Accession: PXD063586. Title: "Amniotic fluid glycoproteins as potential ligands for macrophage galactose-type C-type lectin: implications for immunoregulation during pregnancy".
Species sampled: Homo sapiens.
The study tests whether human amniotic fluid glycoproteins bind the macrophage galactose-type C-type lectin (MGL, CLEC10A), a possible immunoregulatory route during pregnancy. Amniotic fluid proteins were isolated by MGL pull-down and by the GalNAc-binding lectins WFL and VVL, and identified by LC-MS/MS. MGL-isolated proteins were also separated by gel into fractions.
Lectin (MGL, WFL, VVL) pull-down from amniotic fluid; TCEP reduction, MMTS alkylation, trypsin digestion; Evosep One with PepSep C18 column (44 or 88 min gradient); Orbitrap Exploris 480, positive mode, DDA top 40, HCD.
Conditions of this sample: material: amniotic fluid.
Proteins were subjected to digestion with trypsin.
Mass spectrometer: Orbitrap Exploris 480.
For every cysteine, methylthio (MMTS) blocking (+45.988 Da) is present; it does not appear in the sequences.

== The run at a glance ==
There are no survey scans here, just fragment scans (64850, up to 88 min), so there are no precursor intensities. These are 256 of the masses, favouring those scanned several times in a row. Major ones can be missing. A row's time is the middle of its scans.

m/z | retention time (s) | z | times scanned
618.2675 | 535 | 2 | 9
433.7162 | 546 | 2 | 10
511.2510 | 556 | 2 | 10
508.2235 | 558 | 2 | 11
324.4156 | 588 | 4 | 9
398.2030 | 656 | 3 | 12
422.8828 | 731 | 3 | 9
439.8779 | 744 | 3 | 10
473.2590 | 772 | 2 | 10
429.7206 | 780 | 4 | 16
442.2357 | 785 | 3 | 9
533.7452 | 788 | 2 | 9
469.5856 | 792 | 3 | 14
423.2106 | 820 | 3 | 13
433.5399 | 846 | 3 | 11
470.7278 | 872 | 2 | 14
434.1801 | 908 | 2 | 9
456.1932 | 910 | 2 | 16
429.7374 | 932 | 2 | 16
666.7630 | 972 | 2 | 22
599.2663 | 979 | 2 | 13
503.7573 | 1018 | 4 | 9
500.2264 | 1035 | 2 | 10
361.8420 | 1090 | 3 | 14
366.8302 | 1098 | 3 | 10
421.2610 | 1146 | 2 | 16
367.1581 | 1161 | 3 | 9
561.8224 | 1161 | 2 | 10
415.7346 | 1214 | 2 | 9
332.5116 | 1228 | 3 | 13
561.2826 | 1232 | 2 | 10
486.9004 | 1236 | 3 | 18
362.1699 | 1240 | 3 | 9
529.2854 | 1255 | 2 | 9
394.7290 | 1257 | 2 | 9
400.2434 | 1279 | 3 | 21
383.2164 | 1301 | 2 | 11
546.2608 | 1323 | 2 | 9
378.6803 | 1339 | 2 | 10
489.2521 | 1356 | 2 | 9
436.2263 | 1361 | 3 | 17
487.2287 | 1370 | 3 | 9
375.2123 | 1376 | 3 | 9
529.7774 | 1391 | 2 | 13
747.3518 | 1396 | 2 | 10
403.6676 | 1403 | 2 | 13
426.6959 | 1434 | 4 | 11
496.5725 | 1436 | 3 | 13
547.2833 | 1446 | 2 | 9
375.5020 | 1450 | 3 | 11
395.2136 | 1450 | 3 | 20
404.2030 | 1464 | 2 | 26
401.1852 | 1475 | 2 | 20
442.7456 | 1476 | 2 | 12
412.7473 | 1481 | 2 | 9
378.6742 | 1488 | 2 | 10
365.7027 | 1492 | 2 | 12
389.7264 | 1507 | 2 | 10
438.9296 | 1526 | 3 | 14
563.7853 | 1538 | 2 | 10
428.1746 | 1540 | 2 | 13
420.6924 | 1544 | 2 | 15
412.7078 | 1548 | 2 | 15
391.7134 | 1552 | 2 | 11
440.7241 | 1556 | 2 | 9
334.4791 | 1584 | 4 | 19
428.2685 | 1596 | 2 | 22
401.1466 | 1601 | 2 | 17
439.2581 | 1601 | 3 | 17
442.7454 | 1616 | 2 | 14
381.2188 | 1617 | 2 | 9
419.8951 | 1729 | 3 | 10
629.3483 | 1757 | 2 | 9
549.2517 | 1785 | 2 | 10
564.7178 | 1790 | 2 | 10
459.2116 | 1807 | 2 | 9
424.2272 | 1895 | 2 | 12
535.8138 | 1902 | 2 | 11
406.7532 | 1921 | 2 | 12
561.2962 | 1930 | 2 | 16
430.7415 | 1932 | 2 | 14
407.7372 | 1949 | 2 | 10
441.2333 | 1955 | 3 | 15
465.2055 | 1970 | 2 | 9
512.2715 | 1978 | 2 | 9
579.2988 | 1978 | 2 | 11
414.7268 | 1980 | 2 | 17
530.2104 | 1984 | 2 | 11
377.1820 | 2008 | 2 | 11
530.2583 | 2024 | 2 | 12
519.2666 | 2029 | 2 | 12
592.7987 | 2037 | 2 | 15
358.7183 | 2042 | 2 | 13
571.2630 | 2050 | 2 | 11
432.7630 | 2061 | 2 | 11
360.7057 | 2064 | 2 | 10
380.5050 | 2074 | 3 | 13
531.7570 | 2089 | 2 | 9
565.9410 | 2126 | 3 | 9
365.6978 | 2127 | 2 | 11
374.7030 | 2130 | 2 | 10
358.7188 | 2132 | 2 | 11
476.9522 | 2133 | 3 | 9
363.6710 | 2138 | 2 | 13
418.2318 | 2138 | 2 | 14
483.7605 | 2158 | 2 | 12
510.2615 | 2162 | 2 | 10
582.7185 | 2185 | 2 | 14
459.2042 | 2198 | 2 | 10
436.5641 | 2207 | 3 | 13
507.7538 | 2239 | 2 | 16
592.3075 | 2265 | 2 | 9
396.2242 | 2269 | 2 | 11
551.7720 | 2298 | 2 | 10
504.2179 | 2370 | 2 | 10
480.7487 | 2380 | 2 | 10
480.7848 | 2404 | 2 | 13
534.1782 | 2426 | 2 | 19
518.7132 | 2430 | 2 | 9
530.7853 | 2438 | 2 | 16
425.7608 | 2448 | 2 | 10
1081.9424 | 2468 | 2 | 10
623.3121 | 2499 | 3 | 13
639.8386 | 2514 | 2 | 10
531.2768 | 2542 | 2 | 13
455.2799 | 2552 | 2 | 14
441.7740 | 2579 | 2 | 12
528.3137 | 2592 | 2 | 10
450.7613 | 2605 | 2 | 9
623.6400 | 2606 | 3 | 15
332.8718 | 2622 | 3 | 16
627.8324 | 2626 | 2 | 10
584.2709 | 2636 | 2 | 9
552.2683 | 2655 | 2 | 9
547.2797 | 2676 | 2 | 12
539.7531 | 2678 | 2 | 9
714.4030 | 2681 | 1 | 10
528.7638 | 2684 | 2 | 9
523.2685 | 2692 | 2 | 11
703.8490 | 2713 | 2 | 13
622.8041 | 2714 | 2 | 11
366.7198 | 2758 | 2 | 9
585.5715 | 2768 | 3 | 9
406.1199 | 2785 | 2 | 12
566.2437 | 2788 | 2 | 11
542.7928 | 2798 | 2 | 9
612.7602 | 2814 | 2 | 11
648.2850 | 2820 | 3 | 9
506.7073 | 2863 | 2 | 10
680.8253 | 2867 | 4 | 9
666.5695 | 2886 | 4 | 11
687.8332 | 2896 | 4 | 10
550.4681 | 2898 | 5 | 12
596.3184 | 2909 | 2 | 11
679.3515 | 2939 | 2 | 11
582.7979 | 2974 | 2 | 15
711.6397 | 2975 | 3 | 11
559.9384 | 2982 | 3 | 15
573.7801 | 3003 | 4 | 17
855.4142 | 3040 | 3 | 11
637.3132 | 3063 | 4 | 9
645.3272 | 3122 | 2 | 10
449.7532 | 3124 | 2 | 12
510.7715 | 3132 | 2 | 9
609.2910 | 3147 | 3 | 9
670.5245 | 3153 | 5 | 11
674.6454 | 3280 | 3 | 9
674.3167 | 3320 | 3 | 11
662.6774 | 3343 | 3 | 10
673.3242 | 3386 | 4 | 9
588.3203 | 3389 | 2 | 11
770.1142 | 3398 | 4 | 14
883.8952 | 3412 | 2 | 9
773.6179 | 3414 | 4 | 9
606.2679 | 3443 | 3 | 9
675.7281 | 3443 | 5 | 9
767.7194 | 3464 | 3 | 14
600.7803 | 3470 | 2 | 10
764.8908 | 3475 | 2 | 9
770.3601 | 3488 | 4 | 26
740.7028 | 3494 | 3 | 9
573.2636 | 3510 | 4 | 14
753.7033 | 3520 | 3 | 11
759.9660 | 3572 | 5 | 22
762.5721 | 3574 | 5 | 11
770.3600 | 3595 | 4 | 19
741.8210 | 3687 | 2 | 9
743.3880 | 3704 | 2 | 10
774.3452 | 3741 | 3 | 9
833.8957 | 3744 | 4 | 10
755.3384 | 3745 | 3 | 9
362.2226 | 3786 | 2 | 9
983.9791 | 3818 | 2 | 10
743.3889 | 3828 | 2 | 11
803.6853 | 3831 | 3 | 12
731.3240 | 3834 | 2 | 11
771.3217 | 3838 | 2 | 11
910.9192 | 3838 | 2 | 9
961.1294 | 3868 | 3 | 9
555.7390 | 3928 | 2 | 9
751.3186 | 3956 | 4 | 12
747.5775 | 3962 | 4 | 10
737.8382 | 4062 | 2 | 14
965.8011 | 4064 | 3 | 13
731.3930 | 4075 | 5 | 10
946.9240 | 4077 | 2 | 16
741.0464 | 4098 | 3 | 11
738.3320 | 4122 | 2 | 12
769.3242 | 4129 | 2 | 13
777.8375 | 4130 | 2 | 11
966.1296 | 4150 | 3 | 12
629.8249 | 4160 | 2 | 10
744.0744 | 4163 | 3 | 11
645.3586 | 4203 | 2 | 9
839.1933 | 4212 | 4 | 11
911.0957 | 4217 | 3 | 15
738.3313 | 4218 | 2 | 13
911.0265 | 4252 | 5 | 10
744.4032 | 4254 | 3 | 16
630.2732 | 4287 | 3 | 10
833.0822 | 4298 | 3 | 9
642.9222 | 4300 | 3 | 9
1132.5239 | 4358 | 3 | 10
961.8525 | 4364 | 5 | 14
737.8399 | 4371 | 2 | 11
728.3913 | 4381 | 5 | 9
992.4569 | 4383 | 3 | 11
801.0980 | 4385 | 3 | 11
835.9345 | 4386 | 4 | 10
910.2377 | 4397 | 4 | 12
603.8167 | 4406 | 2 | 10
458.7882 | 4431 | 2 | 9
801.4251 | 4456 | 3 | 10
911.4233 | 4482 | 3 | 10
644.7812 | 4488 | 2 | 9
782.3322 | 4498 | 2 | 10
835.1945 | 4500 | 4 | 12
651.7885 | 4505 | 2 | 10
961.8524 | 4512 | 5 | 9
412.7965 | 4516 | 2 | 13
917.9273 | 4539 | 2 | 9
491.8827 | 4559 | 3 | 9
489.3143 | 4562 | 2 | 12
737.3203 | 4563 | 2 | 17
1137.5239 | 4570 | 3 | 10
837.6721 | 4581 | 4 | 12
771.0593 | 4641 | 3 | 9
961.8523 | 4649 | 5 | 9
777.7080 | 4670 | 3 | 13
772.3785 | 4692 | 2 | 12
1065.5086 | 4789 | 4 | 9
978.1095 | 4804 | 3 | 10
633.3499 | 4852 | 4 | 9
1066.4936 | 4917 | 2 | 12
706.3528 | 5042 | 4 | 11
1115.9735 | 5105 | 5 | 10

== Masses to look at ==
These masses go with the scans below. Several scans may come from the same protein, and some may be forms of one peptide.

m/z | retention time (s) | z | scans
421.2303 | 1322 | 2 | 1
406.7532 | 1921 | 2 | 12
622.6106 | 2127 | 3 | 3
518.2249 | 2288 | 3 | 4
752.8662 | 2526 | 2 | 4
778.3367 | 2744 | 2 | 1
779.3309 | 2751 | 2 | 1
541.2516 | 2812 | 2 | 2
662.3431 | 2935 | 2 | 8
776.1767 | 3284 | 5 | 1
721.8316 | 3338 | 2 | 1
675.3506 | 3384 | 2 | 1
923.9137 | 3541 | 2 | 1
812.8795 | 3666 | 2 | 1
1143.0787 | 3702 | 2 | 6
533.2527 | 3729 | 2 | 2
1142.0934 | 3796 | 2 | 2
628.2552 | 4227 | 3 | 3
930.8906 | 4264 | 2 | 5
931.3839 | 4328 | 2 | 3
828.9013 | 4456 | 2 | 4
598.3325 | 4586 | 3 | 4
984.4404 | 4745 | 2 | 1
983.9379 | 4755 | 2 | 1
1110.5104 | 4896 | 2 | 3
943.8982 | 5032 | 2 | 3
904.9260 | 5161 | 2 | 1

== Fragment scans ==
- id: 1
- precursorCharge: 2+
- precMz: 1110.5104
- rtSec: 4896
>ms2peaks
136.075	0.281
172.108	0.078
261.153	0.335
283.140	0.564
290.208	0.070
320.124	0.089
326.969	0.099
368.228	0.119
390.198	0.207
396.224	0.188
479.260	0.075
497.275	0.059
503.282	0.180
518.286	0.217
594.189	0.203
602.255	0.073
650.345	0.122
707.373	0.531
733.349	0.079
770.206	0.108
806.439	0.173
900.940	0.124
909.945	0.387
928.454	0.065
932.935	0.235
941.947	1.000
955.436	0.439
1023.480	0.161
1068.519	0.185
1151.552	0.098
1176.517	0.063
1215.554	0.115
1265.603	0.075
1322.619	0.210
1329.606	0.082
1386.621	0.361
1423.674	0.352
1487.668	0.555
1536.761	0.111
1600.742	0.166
Hits:
1) SSYPGQITGNM[Oxidation]ICVGFLEGGK [99%]
Fragment ions: 261.153 y3, 390.198 y4, 503.282 y5, 650.345 y6, 707.373 y7, 806.439 y8, 955.436 y9, 1068.519 y10, 1215.554 y11, 1329.606 y12, 1386.621 y13, 1487.668 y14, 1600.742 y15, 941.947 y18++, 1023.480 y19++, 733.349 b7, 1151.552 y11-CH4SO, 1265.603 y12-CH4SO, 1322.619 y13-CH4SO, 1423.674 y14-CH4SO, 1536.761 y15-CH4SO, 909.945 y18-CH4SO++, 932.935 y18-H2O++, 320.124 b3-H2O, 602.255 b6-H2O, 283.140 internal-PGQ, 396.224 internal-PGQI, 497.275 internal-PGQIT, 136.075 imm. Y

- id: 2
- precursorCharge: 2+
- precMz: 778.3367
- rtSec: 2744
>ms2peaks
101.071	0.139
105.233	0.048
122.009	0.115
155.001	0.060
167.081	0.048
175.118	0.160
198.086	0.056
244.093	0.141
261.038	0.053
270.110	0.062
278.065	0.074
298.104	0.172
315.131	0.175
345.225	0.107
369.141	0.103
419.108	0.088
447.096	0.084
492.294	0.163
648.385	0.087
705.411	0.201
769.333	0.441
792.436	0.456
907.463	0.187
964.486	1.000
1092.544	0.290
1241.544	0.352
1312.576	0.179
Hits:
1) QDACQGDSGGVFAVR [99%]
Fragment ions: 175.118 y1, 345.225 y3, 492.294 y4, 648.385 y6, 705.411 y7, 792.436 y8, 907.463 y9, 964.486 y10, 1092.544 y11, 1241.544 y12, 1312.576 y13, 244.093 b2, 315.131 b3, 298.104 b3-NH3, 447.096 b4-NH3, 101.071 a1, 769.333 p-H2O++, 278.065 internal-CQ

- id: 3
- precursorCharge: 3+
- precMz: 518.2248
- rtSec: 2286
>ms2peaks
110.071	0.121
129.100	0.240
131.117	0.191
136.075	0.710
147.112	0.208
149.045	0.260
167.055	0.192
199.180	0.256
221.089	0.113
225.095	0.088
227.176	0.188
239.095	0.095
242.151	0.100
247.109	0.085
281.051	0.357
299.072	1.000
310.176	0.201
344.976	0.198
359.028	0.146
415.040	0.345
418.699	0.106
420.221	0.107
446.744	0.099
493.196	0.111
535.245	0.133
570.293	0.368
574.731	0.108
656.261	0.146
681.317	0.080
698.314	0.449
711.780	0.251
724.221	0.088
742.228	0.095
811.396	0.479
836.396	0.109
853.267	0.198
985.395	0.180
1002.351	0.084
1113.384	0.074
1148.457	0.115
Hits:
1) IQYYCHEPYYK [99%]
Fragment ions: 147.112 y1, 310.176 y2, 570.293 y4, 836.396 y6, 418.699 y6++, 985.395 y7, 493.196 y7++, 1148.457 y8, 574.731 y8++, 656.261 y9++, 242.151 b2, 681.317 y5-H2O, 711.780 y10-NH3++, 110.071 imm. H, 136.075 imm. Y

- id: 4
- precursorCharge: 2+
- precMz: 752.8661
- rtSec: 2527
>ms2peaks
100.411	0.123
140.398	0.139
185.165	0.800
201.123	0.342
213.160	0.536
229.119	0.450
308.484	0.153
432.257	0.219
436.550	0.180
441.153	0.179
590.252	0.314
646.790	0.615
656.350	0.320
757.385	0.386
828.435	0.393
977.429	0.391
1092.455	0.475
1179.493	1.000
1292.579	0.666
Hits:
1) LVLSDCATSHGSLR [99%]
Fragment ions: 432.257 y4, 656.350 y6, 757.385 y7, 828.435 y8, 977.429 y9, 1092.455 y10, 1179.493 y11, 590.252 y11++, 1292.579 y12, 646.790 y12++, 213.160 b2, 185.165 a2, 201.123 internal-LS

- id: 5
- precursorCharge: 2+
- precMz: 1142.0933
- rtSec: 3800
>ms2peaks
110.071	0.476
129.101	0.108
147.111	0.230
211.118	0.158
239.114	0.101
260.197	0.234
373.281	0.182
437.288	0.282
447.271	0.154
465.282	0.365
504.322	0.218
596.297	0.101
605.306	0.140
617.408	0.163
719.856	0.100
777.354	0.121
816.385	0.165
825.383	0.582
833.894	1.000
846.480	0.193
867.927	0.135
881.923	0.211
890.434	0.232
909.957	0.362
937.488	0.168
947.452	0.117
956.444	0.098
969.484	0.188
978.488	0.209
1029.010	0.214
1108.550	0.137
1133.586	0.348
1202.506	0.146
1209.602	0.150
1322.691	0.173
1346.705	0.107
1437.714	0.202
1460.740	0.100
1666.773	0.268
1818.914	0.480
Hits:
1) IITHPNFNGNTLDNDIMLIK [99%]
Fragment ions: 147.111 y1, 260.197 y2, 373.281 y3, 504.322 y4, 617.408 y5, 846.480 y7, 1346.705 y12, 1460.740 y13, 1818.914 y16, 909.957 y16++, 978.488 y17++, 1029.010 y18++, 465.282 b4, 937.488 b8, 1108.550 b10, 1209.602 b11, 605.306 b11++, 1322.691 b12, 1437.714 b13, 1666.773 b15, 833.894 b15++, 890.434 b16++, 129.101 y1-H2O, 969.484 y17-H2O++, 447.271 b4-H2O, 596.297 b11-H2O++, 825.383 b15-NH3++, 881.923 b16-NH3++, 947.452 b17-NH3++, 437.288 a4, 1133.586 p-NH3++, 211.118 internal-TH-CO, 239.114 internal-TH, 110.071 imm. H

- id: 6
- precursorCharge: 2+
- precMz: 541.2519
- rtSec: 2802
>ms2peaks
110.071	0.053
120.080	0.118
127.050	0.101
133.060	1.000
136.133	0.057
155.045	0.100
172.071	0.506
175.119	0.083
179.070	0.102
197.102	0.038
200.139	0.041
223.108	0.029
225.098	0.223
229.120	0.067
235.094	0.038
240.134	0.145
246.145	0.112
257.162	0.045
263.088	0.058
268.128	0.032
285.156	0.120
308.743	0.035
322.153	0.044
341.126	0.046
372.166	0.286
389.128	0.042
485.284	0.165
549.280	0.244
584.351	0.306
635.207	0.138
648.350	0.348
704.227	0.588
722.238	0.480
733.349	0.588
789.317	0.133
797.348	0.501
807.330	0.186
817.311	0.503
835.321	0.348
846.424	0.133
Hits:
1) GNLCVNLM[Oxidation]R [99%]
Fragment ions: 175.119 y1, 322.153 y2, 549.280 y4, 648.350 y5, 797.348 y6, 172.071 b2, 285.156 b3, 485.284 y4-CH4SO, 584.351 y5-CH4SO, 733.349 y6-CH4SO, 155.045 b2-NH3, 268.128 b3-NH3, 257.162 a3

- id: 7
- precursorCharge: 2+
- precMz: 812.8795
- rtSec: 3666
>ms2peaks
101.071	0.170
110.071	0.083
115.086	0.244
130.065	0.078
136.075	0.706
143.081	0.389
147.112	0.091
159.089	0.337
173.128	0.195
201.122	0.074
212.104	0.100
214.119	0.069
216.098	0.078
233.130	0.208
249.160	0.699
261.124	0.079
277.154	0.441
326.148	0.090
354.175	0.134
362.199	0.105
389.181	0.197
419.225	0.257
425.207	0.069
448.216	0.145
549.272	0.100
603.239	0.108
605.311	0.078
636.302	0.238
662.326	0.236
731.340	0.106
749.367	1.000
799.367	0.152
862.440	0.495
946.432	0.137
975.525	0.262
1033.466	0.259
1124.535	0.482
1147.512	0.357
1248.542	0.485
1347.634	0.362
Hits:
1) AAAGTECLISGWGNTK [99%]
Fragment ions: 147.112 y1, 362.199 y3, 419.225 y4, 605.311 y5, 662.326 y6, 749.367 y7, 862.440 y8, 975.525 y9, 1124.535 y10, 143.081 b2, 214.119 b3, 731.340 y7-H2O, 354.175 b5-H2O, 115.086 a2

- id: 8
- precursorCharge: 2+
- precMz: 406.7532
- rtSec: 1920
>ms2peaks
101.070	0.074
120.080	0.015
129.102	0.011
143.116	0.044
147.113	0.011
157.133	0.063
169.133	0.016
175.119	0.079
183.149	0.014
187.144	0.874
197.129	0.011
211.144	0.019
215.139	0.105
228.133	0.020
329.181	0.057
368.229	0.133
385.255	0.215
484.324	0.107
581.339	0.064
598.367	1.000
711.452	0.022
Hits:
1) TINVPLR [99%]
Fragment ions: 175.119 y1, 385.255 y3, 484.324 y4, 598.367 y5, 711.452 y6, 215.139 b2, 329.181 b3, 368.229 y3-NH3, 581.339 y5-NH3, 197.129 b2-H2O, 187.144 a2, 183.149 internal-PL-CO, 211.144 internal-PL, 228.133 internal-IN

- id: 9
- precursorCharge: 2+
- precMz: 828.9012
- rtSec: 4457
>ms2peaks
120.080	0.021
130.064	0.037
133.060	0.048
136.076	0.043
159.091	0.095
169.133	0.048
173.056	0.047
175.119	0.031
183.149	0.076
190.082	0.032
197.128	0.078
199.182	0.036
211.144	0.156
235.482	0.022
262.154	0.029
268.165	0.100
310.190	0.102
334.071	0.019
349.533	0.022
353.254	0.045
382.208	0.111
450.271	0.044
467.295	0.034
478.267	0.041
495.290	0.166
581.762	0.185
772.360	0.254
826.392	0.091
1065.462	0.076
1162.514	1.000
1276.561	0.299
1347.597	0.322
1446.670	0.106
Hits:
1) LPVANPQACENWLR [99%]
Fragment ions: 175.119 y1, 1065.462 y8, 1162.514 y9, 581.762 y9++, 1276.561 y10, 1347.597 y11, 1446.670 y12, 772.360 y13++, 211.144 b2, 495.290 b5, 478.267 b5-NH3, 183.149 a2, 467.295 a5, 169.133 internal-PV-CO, 197.128 internal-PV, 268.165 internal-PVA, 382.208 internal-PVAN, 159.091 imm. W

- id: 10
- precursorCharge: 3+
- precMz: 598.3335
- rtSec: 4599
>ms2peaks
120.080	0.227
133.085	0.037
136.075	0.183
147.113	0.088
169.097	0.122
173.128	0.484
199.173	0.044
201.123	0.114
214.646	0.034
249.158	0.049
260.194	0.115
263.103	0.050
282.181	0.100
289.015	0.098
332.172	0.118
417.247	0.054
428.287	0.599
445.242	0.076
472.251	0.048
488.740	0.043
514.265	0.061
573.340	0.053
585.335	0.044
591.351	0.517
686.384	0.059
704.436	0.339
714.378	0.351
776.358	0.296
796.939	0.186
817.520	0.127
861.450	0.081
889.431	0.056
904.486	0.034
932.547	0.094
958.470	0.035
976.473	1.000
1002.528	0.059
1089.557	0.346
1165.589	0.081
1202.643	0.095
Hits:
1) SIDRLEFDLLYPAIK [99%]
Fragment ions: 147.113 y1, 260.194 y2, 428.287 y4, 214.646 y4++, 591.351 y5, 704.436 y6, 817.520 y7, 932.547 y8, 796.939 y13++, 201.123 b2, 472.251 b4, 585.335 b5, 714.378 b6, 861.450 b7, 976.473 b8, 488.740 b8++, 1089.557 b9, 1202.643 b10, 958.470 b8-H2O, 173.128 a2, 686.384 a6, 169.097 internal-PA, 263.103 internal-FD, 282.181 internal-PAI, 445.242 internal-LYPA, 514.265 internal-DRLE, 120.080 imm. F, 136.075 imm. Y

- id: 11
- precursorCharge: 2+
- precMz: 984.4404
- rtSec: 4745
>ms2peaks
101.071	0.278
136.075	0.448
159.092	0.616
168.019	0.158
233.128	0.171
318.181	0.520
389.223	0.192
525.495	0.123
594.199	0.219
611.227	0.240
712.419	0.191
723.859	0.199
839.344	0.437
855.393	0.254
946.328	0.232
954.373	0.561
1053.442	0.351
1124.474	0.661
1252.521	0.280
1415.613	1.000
Hits:
1) GFLAYYQAVDLDECASR picked at isotope +1 [99%]
Fragment ions: 611.227 y5, 839.344 y7, 954.373 y8, 1053.442 y9, 1124.474 y10, 1252.521 y11, 1415.613 y12, 318.181 b3, 389.223 b4, 594.199 y5-NH3, 101.071 imm. Q, 136.075 imm. Y

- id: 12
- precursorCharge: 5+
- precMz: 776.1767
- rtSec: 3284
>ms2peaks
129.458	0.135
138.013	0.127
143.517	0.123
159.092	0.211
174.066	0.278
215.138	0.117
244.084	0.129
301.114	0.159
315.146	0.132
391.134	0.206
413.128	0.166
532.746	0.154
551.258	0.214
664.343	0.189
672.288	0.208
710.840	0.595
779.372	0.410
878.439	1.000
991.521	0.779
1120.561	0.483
Hits:
1) LGEHNIDVLEGNEQFINAAKIITHPNFNGNTLDND [60%]
Fragment ions: 551.258 b5, 664.343 b6, 779.372 b7, 878.439 b8, 991.521 b9, 1120.561 b10, 710.840 b13++, 215.138 internal-IT, 301.114 internal-EGN

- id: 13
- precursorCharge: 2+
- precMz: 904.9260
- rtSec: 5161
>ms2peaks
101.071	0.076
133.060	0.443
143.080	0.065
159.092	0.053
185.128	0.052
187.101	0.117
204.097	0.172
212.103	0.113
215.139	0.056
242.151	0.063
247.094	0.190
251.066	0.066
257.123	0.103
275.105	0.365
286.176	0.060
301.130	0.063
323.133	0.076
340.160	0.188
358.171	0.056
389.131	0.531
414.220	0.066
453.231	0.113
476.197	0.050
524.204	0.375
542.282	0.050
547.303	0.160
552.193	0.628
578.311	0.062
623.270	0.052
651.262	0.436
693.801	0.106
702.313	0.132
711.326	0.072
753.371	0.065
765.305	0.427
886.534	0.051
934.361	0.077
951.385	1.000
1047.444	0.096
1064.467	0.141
Hits:
1) [Delta:H(2)C(2)]-VCNYVNWIQQTIAAN [90%]
Fragment ions: 133.060 y1, 204.097 y2, 389.131 b3, 552.193 b4, 651.262 b5, 765.305 b6, 951.385 b7, 1064.467 b8, 257.123 y3-H2O, 934.361 b7-NH3, 1047.444 b8-NH3, 247.094 a2, 623.270 a5, 143.080 internal-AA, 185.128 internal-IA, 215.139 internal-TI, 242.151 internal-IQ, 286.176 internal-TIA, 301.130 internal-NW, 340.160 internal-QQT-H2O, 358.171 internal-QQT, 101.071 imm. Q, 159.092 imm. W

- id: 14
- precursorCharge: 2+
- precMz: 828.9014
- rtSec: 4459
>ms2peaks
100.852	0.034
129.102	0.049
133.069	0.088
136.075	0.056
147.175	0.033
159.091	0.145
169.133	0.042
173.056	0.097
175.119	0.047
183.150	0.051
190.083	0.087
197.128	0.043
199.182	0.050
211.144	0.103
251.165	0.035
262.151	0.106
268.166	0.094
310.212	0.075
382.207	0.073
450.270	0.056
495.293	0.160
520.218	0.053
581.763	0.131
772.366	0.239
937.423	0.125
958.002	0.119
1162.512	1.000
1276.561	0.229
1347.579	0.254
Same precursor as scan 9 and at about the same time. Recurring here: scan 9's b2, b5, y1, y9, y9++, y10, y11 and y13++.
Hits:
1) LPVANPQACENWLR [90%]
Fragment ions: 175.119 y1, 1162.512 y9, 581.763 y9++, 1276.561 y10, 1347.579 y11, 772.366 y13++, 211.144 b2, 310.212 b3, 495.293 b5, 183.150 a2, 169.133 internal-PV-CO, 197.128 internal-PV, 268.166 internal-PVA, 382.207 internal-PVAN, 159.091 imm. W

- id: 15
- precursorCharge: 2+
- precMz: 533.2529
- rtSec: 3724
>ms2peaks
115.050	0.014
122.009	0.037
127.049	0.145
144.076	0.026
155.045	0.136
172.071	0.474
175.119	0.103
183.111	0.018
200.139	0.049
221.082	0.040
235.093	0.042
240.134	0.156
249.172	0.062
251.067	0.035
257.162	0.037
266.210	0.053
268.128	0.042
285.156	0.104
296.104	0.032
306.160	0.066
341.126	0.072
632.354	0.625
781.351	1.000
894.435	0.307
Relative to scan 6, the neutral mass is about 16.00 Da lighter. Recurring here: scan 6's b2, b3 and y1. Shifted by that mass: that scan's y2 to 306.160, y5 to 632.354, y6 to 781.351.
Hits:
1) GNLCVNLMR [99%]
Fragment ions: 175.119 y1, 306.160 y2, 632.354 y5, 781.351 y6, 894.435 y7, 172.071 b2, 285.156 b3, 155.045 b2-NH3, 268.128 b3-NH3, 144.076 a2, 257.162 a3

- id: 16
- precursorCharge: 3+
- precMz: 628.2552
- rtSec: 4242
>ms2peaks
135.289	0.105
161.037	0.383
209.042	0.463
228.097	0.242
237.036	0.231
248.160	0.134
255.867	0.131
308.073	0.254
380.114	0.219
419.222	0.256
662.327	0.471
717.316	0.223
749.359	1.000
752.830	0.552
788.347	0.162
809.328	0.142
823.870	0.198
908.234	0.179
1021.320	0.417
Compared with scan 7, the neutral mass is about 258.00 Da heavier. The peaks in common include scan 7's y4, y6 and y7.
Hits:
1) SCAAAGTECLISGWGNTK plus a sodium ion in place of a proton (+21.982 Da), site not determined [90%]
Fragment ions: 248.160 y2, 419.222 y4, 662.327 y6, 749.359 y7, 717.316 y13++, 752.830 y14++, 788.347 y15++, 823.870 y16++, 237.036 b2, 308.073 b3, 908.234 b9, 1021.320 b10, 209.042 a2

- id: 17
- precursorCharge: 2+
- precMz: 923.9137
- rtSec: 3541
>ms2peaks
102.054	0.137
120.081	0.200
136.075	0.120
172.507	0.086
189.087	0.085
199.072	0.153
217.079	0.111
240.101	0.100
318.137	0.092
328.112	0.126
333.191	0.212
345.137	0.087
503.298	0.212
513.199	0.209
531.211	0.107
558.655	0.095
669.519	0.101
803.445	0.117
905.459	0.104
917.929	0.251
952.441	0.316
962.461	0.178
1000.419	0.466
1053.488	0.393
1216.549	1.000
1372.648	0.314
Hits:
1) ESEQGVYTCTAQGIWK picked at isotope +1 [99%]
Fragment ions: 333.191 y2, 503.298 y4, 803.445 y7, 952.441 y8, 1053.488 y9, 1216.549 y10, 1372.648 y12, 217.079 b2, 531.211 b5, 199.072 b2-H2O, 328.112 b3-H2O, 513.199 b5-H2O, 102.054 a1, 189.087 a2, 136.075 imm. Y

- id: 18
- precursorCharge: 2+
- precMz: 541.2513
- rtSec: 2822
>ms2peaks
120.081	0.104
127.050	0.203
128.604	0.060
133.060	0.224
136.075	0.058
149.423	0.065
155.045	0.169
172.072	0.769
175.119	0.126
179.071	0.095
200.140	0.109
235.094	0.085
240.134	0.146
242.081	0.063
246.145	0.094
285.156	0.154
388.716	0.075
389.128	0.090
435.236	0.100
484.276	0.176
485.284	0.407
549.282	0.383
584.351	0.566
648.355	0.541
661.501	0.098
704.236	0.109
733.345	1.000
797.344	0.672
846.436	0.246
The same precursor as scan 6 and at about the same time. Recurring here: that scan's b2, b3, y1, y4, y5 and y6.
Hits:
1) GNLCVNLM[Oxidation]R [99%]
Fragment ions: 175.119 y1, 435.236 y3, 549.282 y4, 648.355 y5, 797.344 y6, 172.072 b2, 285.156 b3, 485.284 y4-CH4SO, 584.351 y5-CH4SO, 733.345 y6-CH4SO, 846.436 y7-CH4SO, 155.045 b2-NH3

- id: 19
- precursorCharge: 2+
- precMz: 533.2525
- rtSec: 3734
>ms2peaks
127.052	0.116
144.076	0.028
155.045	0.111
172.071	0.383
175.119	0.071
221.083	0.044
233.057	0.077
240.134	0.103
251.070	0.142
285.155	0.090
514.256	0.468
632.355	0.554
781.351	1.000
Same precursor as scan 15 and at about the same time. The peaks in common include that scan's b2, b3, y1, y5 and y6.
Hits:
1) GNLCVNLMR [98%]
Fragment ions: 175.119 y1, 632.355 y5, 781.351 y6, 172.071 b2, 285.155 b3, 155.045 b2-NH3, 144.076 a2

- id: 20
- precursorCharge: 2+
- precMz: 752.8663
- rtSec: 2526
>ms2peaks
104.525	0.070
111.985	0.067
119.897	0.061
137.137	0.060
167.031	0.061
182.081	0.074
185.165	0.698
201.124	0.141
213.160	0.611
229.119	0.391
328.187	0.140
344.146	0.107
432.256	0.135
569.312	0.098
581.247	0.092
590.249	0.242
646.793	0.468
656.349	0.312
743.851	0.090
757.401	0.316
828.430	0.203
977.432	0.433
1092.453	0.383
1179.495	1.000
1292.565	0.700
The same precursor as scan 4 and at about the same time. Recurring here: that scan's y7, y8, y9, y10, y11, y11++, y12 and y12++.
Hits:
1) LVLSDCATSHGSLR [99%]
Fragment ions: 432.256 y4, 569.312 y5, 656.349 y6, 757.401 y7, 828.430 y8, 977.432 y9, 1092.453 y10, 1179.495 y11, 590.249 y11++, 1292.565 y12, 646.793 y12++, 213.160 b2, 581.247 y11-H2O++, 185.165 a2, 743.851 p-H2O++, 201.124 internal-LS

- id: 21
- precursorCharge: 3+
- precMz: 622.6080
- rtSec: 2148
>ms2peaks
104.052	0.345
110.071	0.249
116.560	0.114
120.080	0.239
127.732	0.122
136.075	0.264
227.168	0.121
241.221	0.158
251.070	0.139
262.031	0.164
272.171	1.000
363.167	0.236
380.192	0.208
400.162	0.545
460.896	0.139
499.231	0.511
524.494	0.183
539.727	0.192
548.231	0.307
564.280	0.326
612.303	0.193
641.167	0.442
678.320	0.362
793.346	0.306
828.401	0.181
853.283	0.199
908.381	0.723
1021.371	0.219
Hits:
1) FDHVITNMN[Deamidated]N[Deamidated]NYEPR [80%]
2) FDHVITN[Deamidated]MNN[Deamidated]NYEPR [15%]
These differ only in where the modification sits.
Fragment ions, taking the likeliest candidate: 272.171 y2, 564.280 y4, 678.320 y5, 793.346 y6, 908.381 y7, 400.162 b3, 499.231 b4, 612.303 b5, 104.052 imm. M, 110.071 imm. H, 120.080 imm. F, 136.075 imm. Y

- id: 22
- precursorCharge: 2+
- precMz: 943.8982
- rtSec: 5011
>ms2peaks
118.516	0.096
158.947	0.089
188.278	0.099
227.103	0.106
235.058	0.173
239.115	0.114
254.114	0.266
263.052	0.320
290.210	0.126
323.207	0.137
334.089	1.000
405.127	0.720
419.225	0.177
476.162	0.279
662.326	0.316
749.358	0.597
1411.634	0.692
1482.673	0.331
Hits:
1) [Delta:H(2)C(2)]-SCAAAGTECLISGWGNTK [40%]
Fragment ions: 419.225 y4, 662.326 y6, 749.358 y7, 1411.634 y13, 1482.673 y14, 263.052 b2, 334.089 b3, 405.127 b4, 476.162 b5, 235.058 a2

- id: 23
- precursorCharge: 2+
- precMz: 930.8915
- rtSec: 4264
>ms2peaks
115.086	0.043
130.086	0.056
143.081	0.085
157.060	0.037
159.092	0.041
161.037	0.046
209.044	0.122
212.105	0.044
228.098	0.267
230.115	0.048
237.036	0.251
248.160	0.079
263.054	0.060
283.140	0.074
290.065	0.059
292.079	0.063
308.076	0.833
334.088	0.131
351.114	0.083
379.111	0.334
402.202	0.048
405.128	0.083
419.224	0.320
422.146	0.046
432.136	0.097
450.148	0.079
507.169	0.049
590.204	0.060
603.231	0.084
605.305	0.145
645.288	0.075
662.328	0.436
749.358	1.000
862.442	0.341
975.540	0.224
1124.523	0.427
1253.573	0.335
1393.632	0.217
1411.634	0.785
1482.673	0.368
Compared with scan 16, this peptide measures about 21.98 Da lighter. Shared peaks include scan 16's b2, b3, y2, y4, y6 and y7.
Hits:
1) SCAAAGTECLISGWGNTK [99%]
Fragment ions: 248.160 y2, 419.224 y4, 605.305 y5, 662.328 y6, 749.358 y7, 862.442 y8, 1124.523 y10, 1253.573 y11, 1411.634 y13, 1482.673 y14, 237.036 b2, 308.076 b3, 379.111 b4, 450.148 b5, 507.169 b6, 130.086 y1-NH3, 402.202 y4-NH3, 1393.632 y13-H2O, 290.065 b3-H2O, 432.136 b5-H2O, 590.204 b7-H2O, 209.044 a2, 351.114 a4, 115.086 internal-AA-CO, 143.081 internal-AA, 212.105 internal-AGT-H2O, 230.115 internal-AGT, 292.079 internal-CAA, 159.092 imm. W

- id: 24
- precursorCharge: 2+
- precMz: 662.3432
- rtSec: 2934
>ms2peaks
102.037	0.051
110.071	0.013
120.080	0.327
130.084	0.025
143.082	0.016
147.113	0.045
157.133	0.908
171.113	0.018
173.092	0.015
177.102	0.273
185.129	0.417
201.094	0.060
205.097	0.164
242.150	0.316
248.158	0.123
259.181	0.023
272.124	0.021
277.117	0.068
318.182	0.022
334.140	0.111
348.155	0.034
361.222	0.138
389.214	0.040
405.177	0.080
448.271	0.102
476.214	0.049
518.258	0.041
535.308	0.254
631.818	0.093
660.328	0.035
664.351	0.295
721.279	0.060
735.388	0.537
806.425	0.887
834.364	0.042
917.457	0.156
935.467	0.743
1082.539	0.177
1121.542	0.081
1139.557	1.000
Hits:
1) ALGFEAAESSLTK [99%]
Fragment ions: 147.113 y1, 248.158 y2, 535.308 y5, 664.351 y6, 735.388 y7, 806.425 y8, 935.467 y9, 1082.539 y10, 1139.557 y11, 185.129 b2, 242.150 b3, 389.214 b4, 518.258 b5, 660.328 b7, 130.084 y1-NH3, 917.457 y9-H2O, 1121.542 y11-H2O, 157.133 a2, 361.222 a4, 143.082 internal-AA, 171.113 internal-LG, 177.102 internal-GF-CO, 205.097 internal-GF, 272.124 internal-EAA, 277.117 internal-FE, 318.182 internal-LGF, 334.140 internal-GFE, 348.155 internal-FEA, 405.177 internal-GFEA, 120.080 imm. F

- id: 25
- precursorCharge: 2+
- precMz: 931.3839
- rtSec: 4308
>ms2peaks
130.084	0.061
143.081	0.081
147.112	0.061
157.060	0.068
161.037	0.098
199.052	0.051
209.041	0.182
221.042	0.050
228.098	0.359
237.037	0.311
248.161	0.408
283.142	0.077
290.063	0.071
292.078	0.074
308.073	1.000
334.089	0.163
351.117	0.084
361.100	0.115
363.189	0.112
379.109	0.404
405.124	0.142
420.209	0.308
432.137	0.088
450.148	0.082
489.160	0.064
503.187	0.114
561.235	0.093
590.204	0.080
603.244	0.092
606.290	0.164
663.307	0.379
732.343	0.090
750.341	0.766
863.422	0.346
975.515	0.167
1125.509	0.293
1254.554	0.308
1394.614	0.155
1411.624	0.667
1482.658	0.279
Compared with scan 23, the neutral mass is about 0.98 Da heavier. Recurring here: that scan's b2, b3, b4, b5 and y2. Shifted by that mass: that scan's y4 to 420.209, y5 to 606.290, y6 to 663.307, y7 to 750.341, y8 to 863.422.
Hits:
1) SCAAAGTECLISGWGN[Deamidated]TK [99%]
Fragment ions: 147.112 y1, 248.161 y2, 363.189 y3, 420.209 y4, 606.290 y5, 663.307 y6, 750.341 y7, 863.422 y8, 1125.509 y10, 1254.554 y11, 237.037 b2, 308.073 b3, 379.109 b4, 450.148 b5, 732.343 y7-H2O, 1394.614 y13-H2O, 290.063 b3-H2O, 361.100 b4-H2O, 432.137 b5-H2O, 489.160 b6-H2O, 590.204 b7-H2O, 209.041 a2, 351.117 a4, 143.081 internal-AA, 221.042 internal-CA, 292.078 internal-CAA

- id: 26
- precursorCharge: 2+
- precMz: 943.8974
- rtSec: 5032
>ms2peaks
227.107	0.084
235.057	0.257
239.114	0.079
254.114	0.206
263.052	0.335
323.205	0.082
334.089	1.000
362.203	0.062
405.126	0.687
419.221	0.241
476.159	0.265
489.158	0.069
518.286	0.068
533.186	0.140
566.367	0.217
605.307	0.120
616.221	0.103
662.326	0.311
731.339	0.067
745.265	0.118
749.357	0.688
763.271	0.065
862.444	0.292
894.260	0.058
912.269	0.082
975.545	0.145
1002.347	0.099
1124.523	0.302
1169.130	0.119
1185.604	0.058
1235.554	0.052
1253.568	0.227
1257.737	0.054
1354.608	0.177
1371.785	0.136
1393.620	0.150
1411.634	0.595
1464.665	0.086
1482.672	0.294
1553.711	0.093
Compared with scan 23, the neutral mass is about 26.01 Da heavier. Recurring here: scan 23's y5, y6, y7, y8, y10, y11, y13 and y14. Shifted by that mass: that scan's b2 to 263.052, b3 to 334.089, b4 to 405.126, b5 to 476.159, b6 to 533.186.
Hits:
1) [Delta:H(2)C(2)]-SCAAAGTECLISGWGNTK [90%]
Fragment ions: 362.203 y3, 419.221 y4, 605.307 y5, 662.326 y6, 749.357 y7, 862.444 y8, 1124.523 y10, 1253.568 y11, 1354.608 y12, 1411.634 y13, 1482.672 y14, 1553.711 y15, 263.052 b2, 334.089 b3, 405.126 b4, 476.159 b5, 533.186 b6, 763.271 b8, 912.269 b9, 731.339 y7-H2O, 1235.554 y11-H2O, 1393.620 y13-H2O, 1464.665 y14-H2O, 616.221 b7-H2O, 745.265 b8-H2O, 894.260 b9-H2O, 235.057 a2

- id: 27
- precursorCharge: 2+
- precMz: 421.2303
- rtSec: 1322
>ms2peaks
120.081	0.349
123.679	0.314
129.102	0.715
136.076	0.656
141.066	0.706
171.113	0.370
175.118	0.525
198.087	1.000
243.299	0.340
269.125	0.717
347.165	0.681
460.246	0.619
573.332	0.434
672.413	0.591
Hits:
1) [Delta:H(2)C(2)]-GGGALLGDR [90%]
Fragment ions: 175.118 y1, 347.165 y3, 460.246 y4, 573.332 y5, 141.066 b2, 198.087 b3, 269.125 b4, 171.113 internal-LG

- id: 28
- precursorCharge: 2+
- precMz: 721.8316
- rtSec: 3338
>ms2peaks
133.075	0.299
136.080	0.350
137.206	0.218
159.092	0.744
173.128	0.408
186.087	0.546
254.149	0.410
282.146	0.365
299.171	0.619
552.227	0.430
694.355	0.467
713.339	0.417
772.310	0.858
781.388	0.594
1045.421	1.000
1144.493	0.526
Hits:
1) QGIVSWGYGCAQK [90%]
Fragment ions: 552.227 y5, 772.310 y7, 1045.421 y9, 1144.493 y10, 186.087 b2, 299.171 b3, 282.146 b3-NH3, 159.092 imm. W

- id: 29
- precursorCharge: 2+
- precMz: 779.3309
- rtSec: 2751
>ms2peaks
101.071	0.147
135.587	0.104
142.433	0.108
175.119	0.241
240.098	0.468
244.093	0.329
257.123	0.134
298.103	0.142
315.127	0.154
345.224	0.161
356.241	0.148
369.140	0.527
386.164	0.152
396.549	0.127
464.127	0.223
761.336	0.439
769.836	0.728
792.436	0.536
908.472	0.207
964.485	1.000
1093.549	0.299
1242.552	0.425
Hits:
1) QDACQ[Deamidated]GDSGGVFAVR picked at isotope +1 [60%]
2) QDACQGDSGGVFAVR picked at isotope +2 [30%]
Deamidation and a 13C precursor both add about 1 Da.
Fragment ions, taking the likeliest candidate: 175.119 y1, 345.224 y3, 792.436 y8, 964.485 y10, 244.093 b2, 315.127 b3, 464.127 b4, 298.103 b3-NH3, 101.071 a1

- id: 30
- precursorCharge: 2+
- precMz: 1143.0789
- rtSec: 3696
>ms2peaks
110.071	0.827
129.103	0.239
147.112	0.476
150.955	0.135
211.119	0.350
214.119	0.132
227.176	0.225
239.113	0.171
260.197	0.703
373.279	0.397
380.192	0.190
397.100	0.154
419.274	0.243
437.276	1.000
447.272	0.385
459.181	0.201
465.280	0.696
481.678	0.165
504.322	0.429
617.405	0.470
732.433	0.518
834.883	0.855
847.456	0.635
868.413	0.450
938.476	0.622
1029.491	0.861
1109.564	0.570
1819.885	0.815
Compared with scan 5, this peptide measures about 1.97 Da heavier. The peaks in common include that scan's b4, y1, y2, y3, y4 and y5. Moved by the same mass, divided by the ion's charge: scan 5's b15++ to 834.883.
Hits:
1) IITHPNFN[Deamidated]GNTLDN[Deamidated]DIMLIK [85%]
2) IITHPN[Deamidated]FNGNTLDN[Deamidated]DIMLIK [5%]
These differ only in where the modification sits.
Fragment ions, taking the likeliest candidate: 147.112 y1, 260.197 y2, 373.279 y3, 504.322 y4, 617.405 y5, 732.433 y6, 847.456 y7, 227.176 b2, 465.280 b4, 938.476 b8, 834.883 b15++, 129.103 y1-H2O, 447.272 b4-H2O, 211.119 internal-TH-CO, 239.113 internal-TH, 110.071 imm. H

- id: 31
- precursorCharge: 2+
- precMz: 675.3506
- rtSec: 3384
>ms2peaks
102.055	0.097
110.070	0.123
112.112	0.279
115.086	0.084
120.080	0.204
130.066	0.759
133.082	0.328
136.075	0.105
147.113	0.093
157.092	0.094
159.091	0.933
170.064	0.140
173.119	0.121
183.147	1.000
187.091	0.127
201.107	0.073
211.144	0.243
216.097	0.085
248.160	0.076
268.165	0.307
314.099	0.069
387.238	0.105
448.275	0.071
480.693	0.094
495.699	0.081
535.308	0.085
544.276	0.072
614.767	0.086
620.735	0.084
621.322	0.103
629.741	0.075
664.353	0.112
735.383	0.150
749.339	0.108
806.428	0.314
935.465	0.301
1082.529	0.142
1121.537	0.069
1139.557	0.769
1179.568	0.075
Relative to scan 24, this peptide measures about 26.01 Da heavier. Shared peaks include that scan's y2, y5, y6, y7, y8, y9, y10 and y11. Moved by the same mass: scan 24's b2 to 211.144, b3 to 268.165, b5 to 544.276.
Hits:
1) [Delta:H(2)C(2)]-ALGFEAAESSLTK [75%]
Fragment ions: 147.113 y1, 248.160 y2, 448.275 y4, 535.308 y5, 664.353 y6, 735.383 y7, 806.428 y8, 935.465 y9, 1082.529 y10, 1139.557 y11, 211.144 b2, 268.165 b3, 544.276 b5, 1121.537 y11-H2O, 183.147 a2, 102.055 imm. E, 120.080 imm. F

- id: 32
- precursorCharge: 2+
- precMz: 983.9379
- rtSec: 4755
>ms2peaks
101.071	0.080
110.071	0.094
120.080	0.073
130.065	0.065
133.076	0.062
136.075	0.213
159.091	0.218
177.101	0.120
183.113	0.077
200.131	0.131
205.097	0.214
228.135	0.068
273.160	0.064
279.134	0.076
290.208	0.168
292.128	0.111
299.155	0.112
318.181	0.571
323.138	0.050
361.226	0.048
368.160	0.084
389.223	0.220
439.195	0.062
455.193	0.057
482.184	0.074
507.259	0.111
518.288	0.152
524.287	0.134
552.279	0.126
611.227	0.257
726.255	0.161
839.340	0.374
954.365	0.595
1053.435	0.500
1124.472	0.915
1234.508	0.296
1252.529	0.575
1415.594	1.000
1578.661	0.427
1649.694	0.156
Hits:
1) GFLAYYQAVDLDECASR [99%]
Fragment ions: 482.184 y4, 611.227 y5, 726.255 y6, 839.340 y7, 954.365 y8, 1053.435 y9, 1124.472 y10, 1252.529 y11, 1415.594 y12, 1578.661 y13, 1649.694 y14, 205.097 b2, 318.181 b3, 389.223 b4, 552.279 b5, 177.101 a2, 361.226 a4, 524.287 a5, 292.128 internal-YQ, 455.193 internal-YYQ, 101.071 imm. Q, 120.080 imm. F, 136.075 imm. Y

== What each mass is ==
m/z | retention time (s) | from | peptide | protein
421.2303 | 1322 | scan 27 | [Delta:H(2)C(2)]-GGGALLGDR | C1R (or a close relative)
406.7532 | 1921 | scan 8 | TINVPLR | C1QB
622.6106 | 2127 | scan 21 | FDHVITNMN[Deamidated]N[Deamidated]NYEPR (site uncertain) | C1QB
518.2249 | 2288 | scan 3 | IQYYCHEPYYK | C1R
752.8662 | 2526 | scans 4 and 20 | LVLSDCATSHGSLR | BPIFB1
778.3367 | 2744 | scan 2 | QDACQGDSGGVFAVR | C1R
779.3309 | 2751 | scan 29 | QDACQ[Deamidated]GDSGGVFAVR picked at isotope +1 (uncertain) | C1R
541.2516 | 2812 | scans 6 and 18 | GNLCVNLM[Oxidation]R | C1QB
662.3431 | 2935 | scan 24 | ALGFEAAESSLTK | BPIFB1
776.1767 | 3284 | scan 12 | LGEHNIDVLEGNEQFINAAKIITHPNFNGNTLDND (uncertain) | Trypsin (P00761) of Sus scrofa, a contaminant, if the peptide is right
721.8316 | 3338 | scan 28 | QGIVSWGYGCAQK | Trypsin (P00761) of Sus scrofa (or a close relative), a contaminant
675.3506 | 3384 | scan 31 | [Delta:H(2)C(2)]-ALGFEAAESSLTK (uncertain) | BPIFB1, if the peptide is right
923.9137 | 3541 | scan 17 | ESEQGVYTCTAQGIWK picked at isotope +1 | C1R
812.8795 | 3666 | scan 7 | AAAGTECLISGWGNTK | Trypsin (P00761) of Sus scrofa, a contaminant
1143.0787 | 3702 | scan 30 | IITHPNFN[Deamidated]GNTLDN[Deamidated]DIMLIK (site uncertain) | Trypsin (P00761) of Sus scrofa, a contaminant
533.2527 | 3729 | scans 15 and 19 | GNLCVNLMR | C1QB
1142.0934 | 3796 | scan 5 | IITHPNFNGNTLDNDIMLIK | Trypsin (P00761) of Sus scrofa, a contaminant
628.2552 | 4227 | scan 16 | SCAAAGTECLISGWGNTK with a sodium ion in place of a proton (+21.982 Da) (unlocalised) | Trypsin (P00761) of Sus scrofa, a contaminant
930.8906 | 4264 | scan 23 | SCAAAGTECLISGWGNTK | Trypsin (P00761) of Sus scrofa, a contaminant
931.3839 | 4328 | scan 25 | SCAAAGTECLISGWGN[Deamidated]TK | Trypsin (P00761) of Sus scrofa, a contaminant
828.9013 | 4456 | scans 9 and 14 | LPVANPQACENWLR | C1R
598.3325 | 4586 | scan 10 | SIDRLEFDLLYPAIK | BPIFB1
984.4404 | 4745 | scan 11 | GFLAYYQAVDLDECASR picked at isotope +1 | C1R
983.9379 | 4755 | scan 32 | GFLAYYQAVDLDECASR | C1R
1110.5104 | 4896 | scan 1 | SSYPGQITGNM[Oxidation]ICVGFLEGGK | Trypsin (P00761) of Sus scrofa, a contaminant
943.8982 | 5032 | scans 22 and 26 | [Delta:H(2)C(2)]-SCAAAGTECLISGWGNTK | Trypsin (P00761) of Sus scrofa, a contaminant
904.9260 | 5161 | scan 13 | [Delta:H(2)C(2)]-VCNYVNWIQQTIAAN | Trypsin (P00761) of Sus scrofa, a contaminant

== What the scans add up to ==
- Scans 1, 5, 7, 13, 16, 23, 25, 26, 28 and 30: 6 peptides of Trypsin (P00761, Sus scrofa), a common contaminant. These scans cover residues 78-97, 116-133, 158-178, 196-208 and 217-231 of its 231 residues. 1 of the peptides could also come from a close relative. Scans 12 and 22 may belong here too.
- Scans 2, 3, 9, 11, 14, 17, 27, 29 and 32: 6 peptides of Complement C1r subcomponent (C1R, P00736). These scans cover residues 133-149, 402-412, 421-436, 487-495, 612-625 and 647-661 of its 705 residues. 1 of the peptides could also come from a close relative.
- Scans 4, 10, 20 and 24: 3 peptides of BPI fold-containing family B member 1 (BPIFB1, Q8TDL5). These scans cover residues 153-166, 226-240 and 453-465 of its 484 residues. Scan 31 may belong here too.
- Scans 6, 8, 15, 18, 19 and 21: 3 peptides of Complement C1q subcomponent subunit B (C1QB, P02746). These scans cover residues 129-135, 142-156 and 178-186 of its 253 residues.